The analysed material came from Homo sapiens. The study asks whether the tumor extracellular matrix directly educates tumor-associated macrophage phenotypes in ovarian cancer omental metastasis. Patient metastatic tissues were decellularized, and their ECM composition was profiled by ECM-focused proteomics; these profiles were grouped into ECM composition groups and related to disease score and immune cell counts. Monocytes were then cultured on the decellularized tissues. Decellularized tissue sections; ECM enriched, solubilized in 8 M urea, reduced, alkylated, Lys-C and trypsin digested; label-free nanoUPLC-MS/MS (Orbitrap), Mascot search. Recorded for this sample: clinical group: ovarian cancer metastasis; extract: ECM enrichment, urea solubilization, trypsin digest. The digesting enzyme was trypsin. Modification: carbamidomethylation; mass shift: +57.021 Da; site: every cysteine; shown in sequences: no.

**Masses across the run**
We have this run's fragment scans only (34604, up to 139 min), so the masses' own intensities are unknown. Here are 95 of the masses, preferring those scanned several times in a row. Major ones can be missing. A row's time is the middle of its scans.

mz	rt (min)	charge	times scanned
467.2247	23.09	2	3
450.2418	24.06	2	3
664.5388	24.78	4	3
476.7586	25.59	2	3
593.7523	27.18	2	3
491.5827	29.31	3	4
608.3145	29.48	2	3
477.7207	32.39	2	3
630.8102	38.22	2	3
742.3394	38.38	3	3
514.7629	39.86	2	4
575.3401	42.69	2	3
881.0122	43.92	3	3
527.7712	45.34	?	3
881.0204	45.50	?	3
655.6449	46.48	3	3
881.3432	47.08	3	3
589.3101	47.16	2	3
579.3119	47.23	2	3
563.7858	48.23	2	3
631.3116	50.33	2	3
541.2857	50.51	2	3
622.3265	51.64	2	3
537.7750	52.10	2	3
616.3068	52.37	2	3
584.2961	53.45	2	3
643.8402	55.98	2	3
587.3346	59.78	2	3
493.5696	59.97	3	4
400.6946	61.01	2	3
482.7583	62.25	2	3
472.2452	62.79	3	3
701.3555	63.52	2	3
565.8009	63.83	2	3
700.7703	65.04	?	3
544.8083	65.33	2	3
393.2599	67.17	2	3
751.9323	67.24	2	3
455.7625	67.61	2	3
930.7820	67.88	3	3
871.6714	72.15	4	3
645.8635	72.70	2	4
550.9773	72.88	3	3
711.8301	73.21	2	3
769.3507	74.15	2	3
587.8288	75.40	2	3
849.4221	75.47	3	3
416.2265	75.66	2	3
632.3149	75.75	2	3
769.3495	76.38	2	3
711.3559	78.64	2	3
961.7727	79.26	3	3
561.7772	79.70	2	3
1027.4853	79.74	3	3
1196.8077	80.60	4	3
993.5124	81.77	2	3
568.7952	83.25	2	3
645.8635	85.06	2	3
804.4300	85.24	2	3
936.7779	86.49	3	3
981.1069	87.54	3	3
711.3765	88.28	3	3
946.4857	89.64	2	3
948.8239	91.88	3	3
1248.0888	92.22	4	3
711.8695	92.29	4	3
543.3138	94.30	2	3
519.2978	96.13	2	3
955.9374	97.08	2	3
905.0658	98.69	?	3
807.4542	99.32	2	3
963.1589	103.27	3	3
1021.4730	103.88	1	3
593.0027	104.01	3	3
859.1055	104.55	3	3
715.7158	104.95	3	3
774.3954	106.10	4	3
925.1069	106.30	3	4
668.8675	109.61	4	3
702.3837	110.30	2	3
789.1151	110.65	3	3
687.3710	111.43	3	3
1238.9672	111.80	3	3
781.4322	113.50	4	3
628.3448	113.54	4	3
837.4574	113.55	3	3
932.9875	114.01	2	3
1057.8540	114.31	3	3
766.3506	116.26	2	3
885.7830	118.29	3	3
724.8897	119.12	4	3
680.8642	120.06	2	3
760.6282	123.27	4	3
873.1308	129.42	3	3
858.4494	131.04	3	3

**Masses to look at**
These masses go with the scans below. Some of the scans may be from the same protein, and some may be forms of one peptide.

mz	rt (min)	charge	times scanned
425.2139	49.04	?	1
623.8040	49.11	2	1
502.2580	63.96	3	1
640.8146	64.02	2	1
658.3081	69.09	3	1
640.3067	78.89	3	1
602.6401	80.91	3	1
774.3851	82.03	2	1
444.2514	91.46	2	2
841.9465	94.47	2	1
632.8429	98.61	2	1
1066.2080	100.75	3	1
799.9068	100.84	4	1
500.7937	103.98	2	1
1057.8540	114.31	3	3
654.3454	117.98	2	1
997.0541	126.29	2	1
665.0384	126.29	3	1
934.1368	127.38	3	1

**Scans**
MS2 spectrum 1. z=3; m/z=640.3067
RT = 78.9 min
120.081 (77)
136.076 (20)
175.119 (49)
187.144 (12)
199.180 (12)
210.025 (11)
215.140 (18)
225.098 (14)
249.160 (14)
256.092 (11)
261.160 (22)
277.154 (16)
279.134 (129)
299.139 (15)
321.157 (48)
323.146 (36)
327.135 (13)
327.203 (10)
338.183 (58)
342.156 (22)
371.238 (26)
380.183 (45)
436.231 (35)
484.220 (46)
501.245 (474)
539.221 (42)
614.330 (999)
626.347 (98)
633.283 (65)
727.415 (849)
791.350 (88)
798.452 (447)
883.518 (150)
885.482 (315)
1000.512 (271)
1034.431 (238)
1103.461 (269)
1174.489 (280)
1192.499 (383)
Peak identities: 120.081 is imm F, 136.076 is imm Y, 175.119 is y1+, 225.098 is int. HS, 249.160 is int. LY-CO, 277.154 is int. LY, 299.139 is int. YY-CO, 321.157 is y2-NH3+, 327.135 is int. YY, 338.183 is y2+, 342.156 is int. GFH, 484.220 is y3-NH3+, 501.245 is y3+, 614.330 is y4+, 633.283 is b6+, 727.415 is y5+, 791.350 is b8+, 798.452 is y6+, 885.482 is y7+, 1000.512 is y8+, 1034.431 is b10+, 1103.461 is b11-H2O+, 1174.489 is b12-H2O+, 1192.499 is b12+
Peptide call: SGFGFHSAQDSALLYYR
Match probability: 0.99
Protein: Laminin subunit alpha-5 (LAMA5, O15230)

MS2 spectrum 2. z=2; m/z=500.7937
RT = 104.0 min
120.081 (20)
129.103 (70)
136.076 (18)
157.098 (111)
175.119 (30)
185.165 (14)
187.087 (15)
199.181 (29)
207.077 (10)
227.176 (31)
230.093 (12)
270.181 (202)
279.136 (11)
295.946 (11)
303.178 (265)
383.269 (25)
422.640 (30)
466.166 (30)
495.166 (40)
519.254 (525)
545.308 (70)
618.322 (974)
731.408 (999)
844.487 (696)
Peak identities: 129.103 is a1+, 157.098 is b1+, 175.119 is y1+, 199.181 is int. LL-CO, 227.176 is int. LL, 270.181 is b2+, 303.178 is y3+, 383.269 is b3+, 519.254 is y5+, 618.322 is y6+, 731.408 is y7+, 844.487 is y8+
Peptide call: [Carbamyl]-ILLVTDGAR
Match probability: 0.85
Protein: Laminin subunit alpha-5 (LAMA5, O15230)

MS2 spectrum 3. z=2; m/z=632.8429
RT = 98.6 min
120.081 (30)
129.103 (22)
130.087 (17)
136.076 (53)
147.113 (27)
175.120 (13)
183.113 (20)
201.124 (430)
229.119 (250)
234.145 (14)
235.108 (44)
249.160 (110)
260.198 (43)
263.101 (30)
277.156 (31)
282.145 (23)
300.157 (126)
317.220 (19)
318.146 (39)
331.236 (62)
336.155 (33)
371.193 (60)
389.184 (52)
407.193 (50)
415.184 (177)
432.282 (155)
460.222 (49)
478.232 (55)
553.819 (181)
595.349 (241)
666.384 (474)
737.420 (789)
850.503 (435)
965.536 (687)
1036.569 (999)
Peak identities: 129.103 is y1-H2O+, 130.087 is y1-NH3+, 136.076 is imm Y, 147.113 is y1+, 201.124 is a2+, 229.119 is b2+, 235.108 is int. AY, 260.198 is y2+, 282.145 is b3-H2O+, 300.157 is b3+, 318.146 is int. AYT-H2O, 331.236 is y3+, 336.155 is int. AYT, 371.193 is int. ADLA, 407.193 is int. AAYT, 415.184 is b4+, 432.282 is y4+, 595.349 is y5+, 666.384 is y6+, 737.420 is y7+, 850.503 is y8+, 965.536 is y9+, 1036.569 is y10+
Peptide call: DLADLAAYTALK
Match probability: 0.99
Protein: Laminin subunit alpha-5 (LAMA5, O15230)

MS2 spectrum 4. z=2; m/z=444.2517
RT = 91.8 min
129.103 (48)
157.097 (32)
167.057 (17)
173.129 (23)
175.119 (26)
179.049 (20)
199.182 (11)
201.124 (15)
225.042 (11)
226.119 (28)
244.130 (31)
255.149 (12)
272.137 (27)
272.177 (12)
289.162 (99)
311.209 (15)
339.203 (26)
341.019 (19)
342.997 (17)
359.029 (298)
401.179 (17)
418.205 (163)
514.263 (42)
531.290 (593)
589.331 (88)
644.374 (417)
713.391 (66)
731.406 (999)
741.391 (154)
Peak identities: 129.103 is a1+, 157.097 is b1+, 173.129 is int. SI-CO, 175.119 is y1+, 201.124 is int. SI, 226.119 is b2-H2O+, 244.130 is b2+, 272.137 is y2-NH3+, 289.162 is y2+, 339.203 is b3-H2O+, 401.179 is y3-NH3+, 418.205 is y3+, 514.263 is y4-NH3+, 531.290 is y4+, 644.374 is y5+, 713.391 is b6+, 731.406 is y6+
Peptide call: [Carbamyl]-LSILENR
Match probability: 0.85
Protein: Laminin subunit alpha-5 (LAMA5, O15230)

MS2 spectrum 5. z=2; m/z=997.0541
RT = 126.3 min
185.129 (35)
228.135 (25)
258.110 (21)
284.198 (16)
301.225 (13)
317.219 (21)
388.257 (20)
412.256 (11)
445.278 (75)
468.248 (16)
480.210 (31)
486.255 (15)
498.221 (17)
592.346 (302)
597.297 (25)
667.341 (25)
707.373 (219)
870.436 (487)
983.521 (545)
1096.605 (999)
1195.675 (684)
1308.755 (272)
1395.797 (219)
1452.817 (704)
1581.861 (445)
Peak identities: 185.129 is b2+, 228.135 is int. VQ, 258.110 is int. QE, 284.198 is b3+, 317.219 is y3+, 388.257 is y4+, 412.256 is b4+, 445.278 is y5+, 592.346 is y6+, 667.341 is b7-H2O+, 707.373 is y7+, 870.436 is y8+, 983.521 is y9+, 1096.605 is y10+, 1195.675 is y11+, 1308.755 is y12+, 1395.797 is y13+, 1452.817 is y14+, 1581.861 is y15+
Peptide call: LAVQEGSLVLLYDFGAGLK
Match probability: 0.99
Protein: Laminin subunit alpha-5 (LAMA5, O15230)

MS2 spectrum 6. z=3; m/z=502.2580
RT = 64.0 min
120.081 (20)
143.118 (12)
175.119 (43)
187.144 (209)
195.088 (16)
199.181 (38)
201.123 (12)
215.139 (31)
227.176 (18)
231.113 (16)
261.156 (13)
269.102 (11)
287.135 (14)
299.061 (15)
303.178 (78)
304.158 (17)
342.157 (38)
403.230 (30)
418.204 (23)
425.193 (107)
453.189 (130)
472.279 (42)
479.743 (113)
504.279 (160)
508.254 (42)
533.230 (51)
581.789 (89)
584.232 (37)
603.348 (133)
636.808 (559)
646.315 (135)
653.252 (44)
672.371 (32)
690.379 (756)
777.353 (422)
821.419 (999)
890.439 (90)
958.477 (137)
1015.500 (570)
Peak identities: 120.081 is imm F, 175.119 is y1+, 187.144 is a2+, 195.088 is int. GH, 201.123 is int. VT, 215.139 is b2+, 287.135 is y2-NH3+, 304.158 is y2+, 342.157 is int. FGH, 403.230 is y3+, 479.743 is y8++, 504.279 is y4+, 508.254 is y9++, 581.789 is y10++, 603.348 is y5+, 636.808 is y11-H2O++, 672.371 is y6-H2O+, 690.379 is y6+, 821.419 is y7+, 958.477 is y8+, 1015.500 is y9+
Peptide call: TLQFGHMSVTVER
Match probability: 0.99
Protein: Laminin subunit alpha-5 (LAMA5, O15230)

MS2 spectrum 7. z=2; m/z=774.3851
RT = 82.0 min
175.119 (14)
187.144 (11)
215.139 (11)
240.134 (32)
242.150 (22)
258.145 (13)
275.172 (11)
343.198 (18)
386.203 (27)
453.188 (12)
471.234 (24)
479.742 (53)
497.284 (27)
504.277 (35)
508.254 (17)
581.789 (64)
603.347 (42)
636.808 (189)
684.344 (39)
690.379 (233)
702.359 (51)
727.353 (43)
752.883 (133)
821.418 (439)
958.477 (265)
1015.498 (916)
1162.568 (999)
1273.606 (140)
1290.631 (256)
Relative to scan 6, this peptide measures about 43.00 Da heavier. The peaks in common include scan 6's y5+, y6+, y7+, y8+, y8++, y9+, y9++ and y10++. Moved by the same mass: that scan's b2+ to 258.145.
Peak identities: 175.119 is y1+, 240.134 is b2-H2O+, 242.150 is int. LQ, 258.145 is b2+, 386.203 is b3+, 471.234 is y8-NH3++, 479.742 is y8++, 504.277 is y4+, 508.254 is y9++, 581.789 is y10++, 603.347 is y5+, 636.808 is y11-H2O++, 690.379 is y6+, 702.359 is y12++, 727.353 is b6+, 821.418 is y7+, 958.477 is y8+, 1015.498 is y9+, 1162.568 is y10+, 1273.606 is y11-NH3+, 1290.631 is y11+
Peptide call: [Carbamyl]-TLQFGHMSVTVER
Match probability: 0.85
Protein: Laminin subunit alpha-5 (LAMA5, O15230)

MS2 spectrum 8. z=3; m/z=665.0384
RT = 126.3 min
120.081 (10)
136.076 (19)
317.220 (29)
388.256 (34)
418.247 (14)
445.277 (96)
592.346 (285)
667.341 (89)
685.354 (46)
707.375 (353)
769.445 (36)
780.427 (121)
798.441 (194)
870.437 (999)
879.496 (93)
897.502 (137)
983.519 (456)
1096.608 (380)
The same neutral mass as scan 5, at another charge and at about the same time. Shared peaks include that scan's y3+, y4+, y5+, y6+, y7+, y8+, y9+ and y10+.
Peak identities: 120.081 is imm F, 136.076 is imm Y, 317.220 is y3+, 388.256 is y4+, 445.277 is y5+, 592.346 is y6+, 667.341 is b7-H2O+, 685.354 is b7+, 707.375 is y7+, 780.427 is b8-H2O+, 798.441 is b8+, 870.437 is y8+, 879.496 is b9-H2O+, 897.502 is b9+, 983.519 is y9+, 1096.608 is y10+
Peptide call: LAVQEGSLVLLYDFGAGLK
Match probability: 0.99
Protein: Laminin subunit alpha-5 (LAMA5, O15230)

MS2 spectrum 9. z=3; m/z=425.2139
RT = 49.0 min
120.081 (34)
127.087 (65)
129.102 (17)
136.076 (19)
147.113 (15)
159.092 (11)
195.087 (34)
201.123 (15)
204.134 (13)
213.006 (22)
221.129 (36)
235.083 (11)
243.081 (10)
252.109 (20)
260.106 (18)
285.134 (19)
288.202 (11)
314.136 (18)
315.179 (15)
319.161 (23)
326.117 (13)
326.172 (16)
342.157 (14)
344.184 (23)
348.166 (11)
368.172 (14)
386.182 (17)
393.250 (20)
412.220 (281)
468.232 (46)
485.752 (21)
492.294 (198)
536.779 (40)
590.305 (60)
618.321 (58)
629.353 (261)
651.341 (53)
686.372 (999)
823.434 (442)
Peak identities: 120.081 is imm F, 195.087 is int. HG, 252.109 is int. GHG, 285.134 is int. FH, 288.202 is y2+, 314.136 is b6-H2O++, 315.179 is y5++, 342.157 is int. FHG, 368.172 is int. TFH-H2O, 386.182 is int. TFH, 412.220 is y7++, 485.752 is y8++, 492.294 is y4+, 629.353 is y5+, 686.372 is y6+, 823.434 is y7+
Peptide call: AMTFHGHGFLR
Match probability: 0.99
Protein: Laminin subunit alpha-5 (LAMA5, O15230)

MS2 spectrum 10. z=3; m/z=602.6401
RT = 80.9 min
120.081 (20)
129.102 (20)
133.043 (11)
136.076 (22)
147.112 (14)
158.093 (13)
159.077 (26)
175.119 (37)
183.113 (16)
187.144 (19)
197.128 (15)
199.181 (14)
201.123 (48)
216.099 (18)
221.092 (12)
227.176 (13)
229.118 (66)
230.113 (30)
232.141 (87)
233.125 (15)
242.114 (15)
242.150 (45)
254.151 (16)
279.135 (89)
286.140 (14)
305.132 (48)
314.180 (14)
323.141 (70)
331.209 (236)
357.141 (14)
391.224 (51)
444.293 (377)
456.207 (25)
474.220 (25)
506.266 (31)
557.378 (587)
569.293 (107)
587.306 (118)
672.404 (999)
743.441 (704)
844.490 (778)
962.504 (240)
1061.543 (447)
Peak identities: 133.043 is imm C(cam), 158.093 is y1-NH3+, 159.077 is int. TG, 175.119 is y1+, 199.181 is int. LL-CO, 201.123 is a2+, 216.099 is int. SAG, 227.176 is int. LL, 229.118 is b2+, 232.141 is y2+, 314.180 is y3-NH3+, 331.209 is y3+, 444.293 is y4+, 557.378 is y5+, 569.293 is b6-H2O+, 587.306 is b6+, 672.404 is y6+, 743.441 is y7+, 844.490 is y8+, 1061.543 is y10+
Peptide call: LN[Deamidated]TTGVSAGCTADLLVGR
Match probability: 0.90
Protein: Laminin subunit alpha-5 (LAMA5, O15230)

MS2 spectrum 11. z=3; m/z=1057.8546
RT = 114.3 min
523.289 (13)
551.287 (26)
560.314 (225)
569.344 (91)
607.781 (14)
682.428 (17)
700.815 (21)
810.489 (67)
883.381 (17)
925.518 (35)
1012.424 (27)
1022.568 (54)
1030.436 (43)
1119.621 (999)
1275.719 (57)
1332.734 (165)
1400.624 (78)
Peak identities: 551.287 is int. PPDQL, 560.314 is y10++, 569.344 is y5+, 682.428 is y6+, 810.489 is y7+, 883.381 is b8-H2O+, 925.518 is y8+, 1012.424 is b9-H2O+, 1022.568 is y9+, 1030.436 is b9+, 1119.621 is y10+, 1275.719 is y12+, 1332.734 is y13+, 1400.624 is b13+
Peptide call: SVEQDNDLELADAYYLGGVPPDQLPPSLR
Match probability: 0.90
Protein: Laminin subunit alpha-5 (LAMA5, O15230)

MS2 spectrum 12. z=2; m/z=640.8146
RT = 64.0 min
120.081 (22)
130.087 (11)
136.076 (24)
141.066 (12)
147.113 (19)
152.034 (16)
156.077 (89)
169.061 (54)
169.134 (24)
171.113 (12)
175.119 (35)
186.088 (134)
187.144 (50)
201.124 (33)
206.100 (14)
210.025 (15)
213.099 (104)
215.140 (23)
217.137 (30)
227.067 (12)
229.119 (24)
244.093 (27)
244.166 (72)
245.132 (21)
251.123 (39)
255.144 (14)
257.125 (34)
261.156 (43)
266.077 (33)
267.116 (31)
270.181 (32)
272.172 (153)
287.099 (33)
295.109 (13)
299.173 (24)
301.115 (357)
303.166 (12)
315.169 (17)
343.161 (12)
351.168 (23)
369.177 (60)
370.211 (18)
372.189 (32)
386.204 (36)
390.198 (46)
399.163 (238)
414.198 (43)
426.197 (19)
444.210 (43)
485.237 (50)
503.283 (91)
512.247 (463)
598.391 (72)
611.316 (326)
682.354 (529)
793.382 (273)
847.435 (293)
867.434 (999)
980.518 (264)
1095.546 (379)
Peak identities: 156.077 is y1+, 169.061 is b2-NH3+, 171.113 is int. LG, 186.088 is b2+, 201.124 is int. DL-CO, 213.099 is y2+, 229.119 is int. DL, 244.093 is int. QD, 257.125 is int. GQA, 299.173 is int. LGQ, 301.115 is b3+, 370.211 is int. LGQA, 386.204 is a4+, 399.163 is y4+, 414.198 is b4+, 512.247 is y5+, 611.316 is y6+, 682.354 is y7+, 793.382 is y8-NH3+, 867.434 is y9+, 980.518 is y10+, 1095.546 is y11+
Peptide call: GQDLGQAVLDAGH
Match probability: 0.99
Protein: Laminin subunit alpha-5 (LAMA5, O15230)

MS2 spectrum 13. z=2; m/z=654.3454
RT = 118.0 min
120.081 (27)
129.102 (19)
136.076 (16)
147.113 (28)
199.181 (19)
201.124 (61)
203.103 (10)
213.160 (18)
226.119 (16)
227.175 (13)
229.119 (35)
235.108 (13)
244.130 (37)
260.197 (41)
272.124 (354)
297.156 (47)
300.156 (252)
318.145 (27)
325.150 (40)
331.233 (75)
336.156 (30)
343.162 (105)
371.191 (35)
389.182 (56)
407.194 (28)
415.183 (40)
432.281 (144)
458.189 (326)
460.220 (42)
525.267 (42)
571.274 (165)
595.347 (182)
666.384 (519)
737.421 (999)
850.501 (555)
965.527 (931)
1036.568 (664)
Relative to scan 3, the neutral mass is about 43.01 Da heavier. The peaks in common include scan 3's y3+, y4+, y5+, y6+, y7+, y8+, y9+ and y10+. Moved by the same mass: that scan's b2+ to 272.124, b3+ to 343.162, b4+ to 458.189.
Peak identities: 129.102 is y1-H2O+, 136.076 is imm Y, 147.113 is y1+, 201.124 is int. DL-CO, 229.119 is int. DL, 235.108 is int. AY, 244.130 is a2+, 260.197 is y2+, 272.124 is b2+, 300.156 is int. LAD, 318.145 is int. AYT-H2O, 325.150 is b3-H2O+, 331.233 is y3+, 336.156 is int. AYT, 343.162 is b3+, 371.191 is int. ADLA, 407.194 is int. AAYT, 432.281 is y4+, 458.189 is b4+, 571.274 is b5+, 595.347 is y5+, 666.384 is y6+, 737.421 is y7+, 850.501 is y8+, 965.527 is y9+, 1036.568 is y10+
Peptide call: [Carbamyl]-DLADLAAYTALK
Match probability: 0.70
Protein: Laminin subunit alpha-5 (LAMA5, O15230), if the peptide is right

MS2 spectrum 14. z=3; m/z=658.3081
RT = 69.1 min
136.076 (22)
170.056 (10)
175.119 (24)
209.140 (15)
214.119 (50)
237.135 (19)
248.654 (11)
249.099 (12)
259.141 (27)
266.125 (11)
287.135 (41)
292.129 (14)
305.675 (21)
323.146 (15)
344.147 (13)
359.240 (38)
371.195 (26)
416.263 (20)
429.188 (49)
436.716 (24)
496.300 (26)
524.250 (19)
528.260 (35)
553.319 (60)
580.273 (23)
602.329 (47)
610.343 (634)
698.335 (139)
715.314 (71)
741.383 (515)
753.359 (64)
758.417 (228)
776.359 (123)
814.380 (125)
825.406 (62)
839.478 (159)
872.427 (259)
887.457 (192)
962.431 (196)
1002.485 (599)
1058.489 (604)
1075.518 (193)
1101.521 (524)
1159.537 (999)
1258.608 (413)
Peak identities: 136.076 is imm Y, 170.056 is b2-H2O+, 175.119 is y1+, 209.140 is int. HV-CO, 237.135 is int. HV, 248.654 is y4++, 259.141 is a3+, 266.125 is int. QH, 287.135 is b3+, 292.129 is int. YQ, 305.675 is y6++, 323.146 is int. GGHA, 359.240 is y3+, 371.195 is y7++, 429.188 is int. YQH, 436.716 is y8++, 496.300 is y4+, 528.260 is int. VYQH, 553.319 is y5+, 580.273 is y11++, 610.343 is y6+, 698.335 is y13++, 715.314 is b6+, 741.383 is y7+, 753.359 is y14-H2O++, 814.380 is b7+, 872.427 is y8+, 1058.489 is y10+, 1159.537 is y11+, 1258.608 is y12+
Peptide call: [Carbamyl]-SGVYQHVTGEMMGGHAIR
Match probability: 0.90
Protein: Cathepsin B (CTSB, P07858)

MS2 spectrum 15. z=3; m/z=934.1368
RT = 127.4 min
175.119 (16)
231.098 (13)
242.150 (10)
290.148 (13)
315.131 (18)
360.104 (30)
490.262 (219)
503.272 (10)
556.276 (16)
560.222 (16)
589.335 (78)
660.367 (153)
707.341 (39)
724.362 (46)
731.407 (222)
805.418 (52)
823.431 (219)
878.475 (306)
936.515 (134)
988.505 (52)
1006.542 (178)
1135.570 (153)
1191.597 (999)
Peak identities: 175.119 is y1+, 242.150 is b2+, 290.148 is y2+, 315.131 is int. GEQ, 360.104 is int. DED, 490.262 is y4+, 556.276 is b6+, 589.335 is y5+, 660.367 is y6+, 707.341 is b8-NH3+, 724.362 is b8+, 731.407 is y7+, 805.418 is b9-H2O+, 823.431 is b9+, 878.475 is y8+, 936.515 is b10+, 1006.542 is y9+, 1135.570 is y10+
Peptide call: QLGEAGPAVLSIDEDIGEQFAAVSLDR
Match probability: 0.99
Protein: Laminin subunit alpha-5 (LAMA5, O15230)

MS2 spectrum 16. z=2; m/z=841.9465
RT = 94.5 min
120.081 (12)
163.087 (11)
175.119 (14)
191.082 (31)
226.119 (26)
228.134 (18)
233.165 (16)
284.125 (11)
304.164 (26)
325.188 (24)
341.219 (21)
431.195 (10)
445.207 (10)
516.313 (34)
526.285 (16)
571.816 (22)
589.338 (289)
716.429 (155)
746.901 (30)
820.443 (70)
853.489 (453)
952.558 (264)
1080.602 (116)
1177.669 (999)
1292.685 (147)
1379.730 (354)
Peak identities: 120.081 is imm F, 163.087 is a1+, 175.119 is y1+, 191.082 is b1+, 226.119 is int. PQ, 228.134 is int. QV, 304.164 is b2+, 325.188 is int. PQV, 516.313 is y4+, 589.338 is y10++, 716.429 is y6+, 746.901 is y13++, 853.489 is y7+, 952.558 is y8+, 1177.669 is y10+, 1292.685 is y11+, 1379.730 is b12+
Peptide call: [Carbamyl]-FLSDPQVHTVLVER
Match probability: 0.85
Protein: Cytoplasmic dynein 1 heavy chain 1 (DYNC1H1, Q14204)

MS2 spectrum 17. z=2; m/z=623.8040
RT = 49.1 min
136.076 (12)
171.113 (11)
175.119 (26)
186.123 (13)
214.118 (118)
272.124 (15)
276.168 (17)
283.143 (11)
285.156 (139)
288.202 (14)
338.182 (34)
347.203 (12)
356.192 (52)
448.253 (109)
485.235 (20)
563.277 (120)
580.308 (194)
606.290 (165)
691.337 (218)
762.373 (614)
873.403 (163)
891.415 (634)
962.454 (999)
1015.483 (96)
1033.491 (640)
Peak identities: 171.113 is int. VA, 175.119 is y1+, 186.123 is a2+, 214.118 is b2+, 272.124 is int. AAE, 276.168 is y2+, 285.156 is b3+, 338.182 is b4-H2O+, 347.203 is y3+, 356.192 is b4+, 448.253 is y4+, 485.235 is b5+, 563.277 is y5+, 691.337 is y6+, 762.373 is y7+, 873.403 is y8-H2O+, 891.415 is y8+, 962.454 is y9+, 1015.483 is y10-H2O+, 1033.491 is y10+
Peptide call: [Carbamyl]-AVAAEAQDTATR
Match probability: 0.80
Protein: Laminin subunit alpha-5 (LAMA5, O15230), if the peptide is right

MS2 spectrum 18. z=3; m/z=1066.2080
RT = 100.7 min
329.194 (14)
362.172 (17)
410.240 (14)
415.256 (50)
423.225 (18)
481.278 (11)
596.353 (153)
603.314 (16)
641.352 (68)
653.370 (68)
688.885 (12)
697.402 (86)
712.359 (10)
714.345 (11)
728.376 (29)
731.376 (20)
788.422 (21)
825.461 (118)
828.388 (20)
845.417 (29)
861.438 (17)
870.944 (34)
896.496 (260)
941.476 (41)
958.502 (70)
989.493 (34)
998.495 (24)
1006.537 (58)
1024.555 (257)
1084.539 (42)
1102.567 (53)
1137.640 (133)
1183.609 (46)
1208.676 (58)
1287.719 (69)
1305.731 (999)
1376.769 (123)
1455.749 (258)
Peak identities: 329.194 is y3+, 362.172 is b3+, 410.240 is int. PALQ, 481.278 is int. PALQA, 596.353 is y6+, 603.314 is b5+, 653.370 is y13++, 688.885 is y14++, 697.402 is y7+, 714.345 is b6-NH3+, 731.376 is b6+, 825.461 is y8+, 828.388 is b7-NH3+, 845.417 is b7+, 896.496 is y9+, 941.476 is b8-NH3+, 958.502 is b8+, 989.493 is y20-H2O++, 998.495 is y20++, 1006.537 is y10-H2O+, 1024.555 is y10+, 1084.539 is b10-H2O+, 1137.640 is y11+, 1183.609 is b11-H2O+, 1208.676 is y12+, 1287.719 is y13-H2O+, 1305.731 is y13+, 1376.769 is y14+
Peptide call: VFDLQQNLGSVN[Deamidated]VSTGCAPALQAQTPGLGPR
Match probability: 0.75
Lower-ranked matches: VFDLQQNLGSVNVSTGCAPALQAQTPGLGPR as its M+1 isotope, 0.15
A deamidated peptide is hard to tell from a heavier isotope of the unmodified one.
Protein: Laminin subunit alpha-5 (LAMA5, O15230)

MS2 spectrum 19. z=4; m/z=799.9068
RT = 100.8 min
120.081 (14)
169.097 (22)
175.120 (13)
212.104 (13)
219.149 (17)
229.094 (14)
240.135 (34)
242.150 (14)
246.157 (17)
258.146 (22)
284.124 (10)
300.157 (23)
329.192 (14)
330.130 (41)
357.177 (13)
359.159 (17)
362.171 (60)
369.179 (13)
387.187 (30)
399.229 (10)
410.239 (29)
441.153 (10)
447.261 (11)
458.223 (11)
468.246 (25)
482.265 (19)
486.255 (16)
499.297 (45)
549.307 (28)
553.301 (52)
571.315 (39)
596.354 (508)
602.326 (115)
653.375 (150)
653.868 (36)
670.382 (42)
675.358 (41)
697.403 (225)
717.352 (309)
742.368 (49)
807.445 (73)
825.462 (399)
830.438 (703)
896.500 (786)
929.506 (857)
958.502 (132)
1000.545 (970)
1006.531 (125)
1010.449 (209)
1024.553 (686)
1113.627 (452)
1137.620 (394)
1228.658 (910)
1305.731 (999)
Peak identities: 120.081 is imm F, 169.097 is int. AP, 175.120 is y1+, 219.149 is a2+, 240.135 is int. APA, 242.150 is int. LQ, 258.146 is int. LGS, 329.192 is y3+, 357.177 is int. DLQ, 359.159 is int. GSVN[Deamidated], 362.171 is b3+, 410.239 is int. PALQ, 482.265 is y5-NH3+, 499.297 is y5+, 596.354 is y6+, 653.375 is y13++, 697.403 is y7+, 807.445 is y8-H2O+, 825.462 is y8+, 896.500 is y9+, 958.502 is b8+, 1006.531 is y10-H2O+, 1024.553 is y10+, 1137.620 is y11+, 1305.731 is y13+
Peptide call: VFDLQQNLGSVN[Deamidated]VSTGCAPALQAQTPGLGPR
Match probability: 0.80
Protein: Laminin subunit alpha-5 (LAMA5, O15230), if the peptide is right

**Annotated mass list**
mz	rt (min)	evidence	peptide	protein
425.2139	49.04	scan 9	AMTFHGHGFLR	LAMA5
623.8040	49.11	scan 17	[Carbamyl]-AVAAEAQDTATR (uncertain)	LAMA5, if the peptide is right
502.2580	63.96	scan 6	TLQFGHMSVTVER	LAMA5
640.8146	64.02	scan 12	GQDLGQAVLDAGH	LAMA5
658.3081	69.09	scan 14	[Carbamyl]-SGVYQHVTGEMMGGHAIR	CTSB
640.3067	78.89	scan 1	SGFGFHSAQDSALLYYR	LAMA5
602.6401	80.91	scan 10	LN[Deamidated]TTGVSAGCTADLLVGR	LAMA5
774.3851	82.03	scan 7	[Carbamyl]-TLQFGHMSVTVER	LAMA5
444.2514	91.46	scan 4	[Carbamyl]-LSILENR	LAMA5
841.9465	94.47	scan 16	[Carbamyl]-FLSDPQVHTVLVER	DYNC1H1
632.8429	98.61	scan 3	DLADLAAYTALK	LAMA5
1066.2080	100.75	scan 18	VFDLQQNLGSVN[Deamidated]VSTGCAPALQAQTPGLGPR (uncertain)	LAMA5
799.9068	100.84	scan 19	VFDLQQNLGSVN[Deamidated]VSTGCAPALQAQTPGLGPR (uncertain)	LAMA5, if the peptide is right
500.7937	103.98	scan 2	[Carbamyl]-ILLVTDGAR	LAMA5
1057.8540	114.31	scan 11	SVEQDNDLELADAYYLGGVPPDQLPPSLR	LAMA5
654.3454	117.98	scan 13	[Carbamyl]-DLADLAAYTALK (uncertain)	LAMA5, if the peptide is right
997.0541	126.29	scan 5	LAVQEGSLVLLYDFGAGLK	LAMA5
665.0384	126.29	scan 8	LAVQEGSLVLLYDFGAGLK	LAMA5
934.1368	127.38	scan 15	QLGEAGPAVLSIDEDIGEQFAAVSLDR	LAMA5

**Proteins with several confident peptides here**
- Scans 1, 2, 3, 4, 5, 6, 7, 8, 9, 10, 11, 12, 15 and 18: 12 peptides of Laminin subunit alpha-5 (LAMA5, O15230). These scans cover residues 2669-2681, 2697-2703, 2752-2763, 2809-2848, 2991-3009, 3050-3078, 3106-3134, 3149-3165, 3276-3306 and 3437-3445 of its 3695 residues. Scans 13, 17 and 19 may belong here too.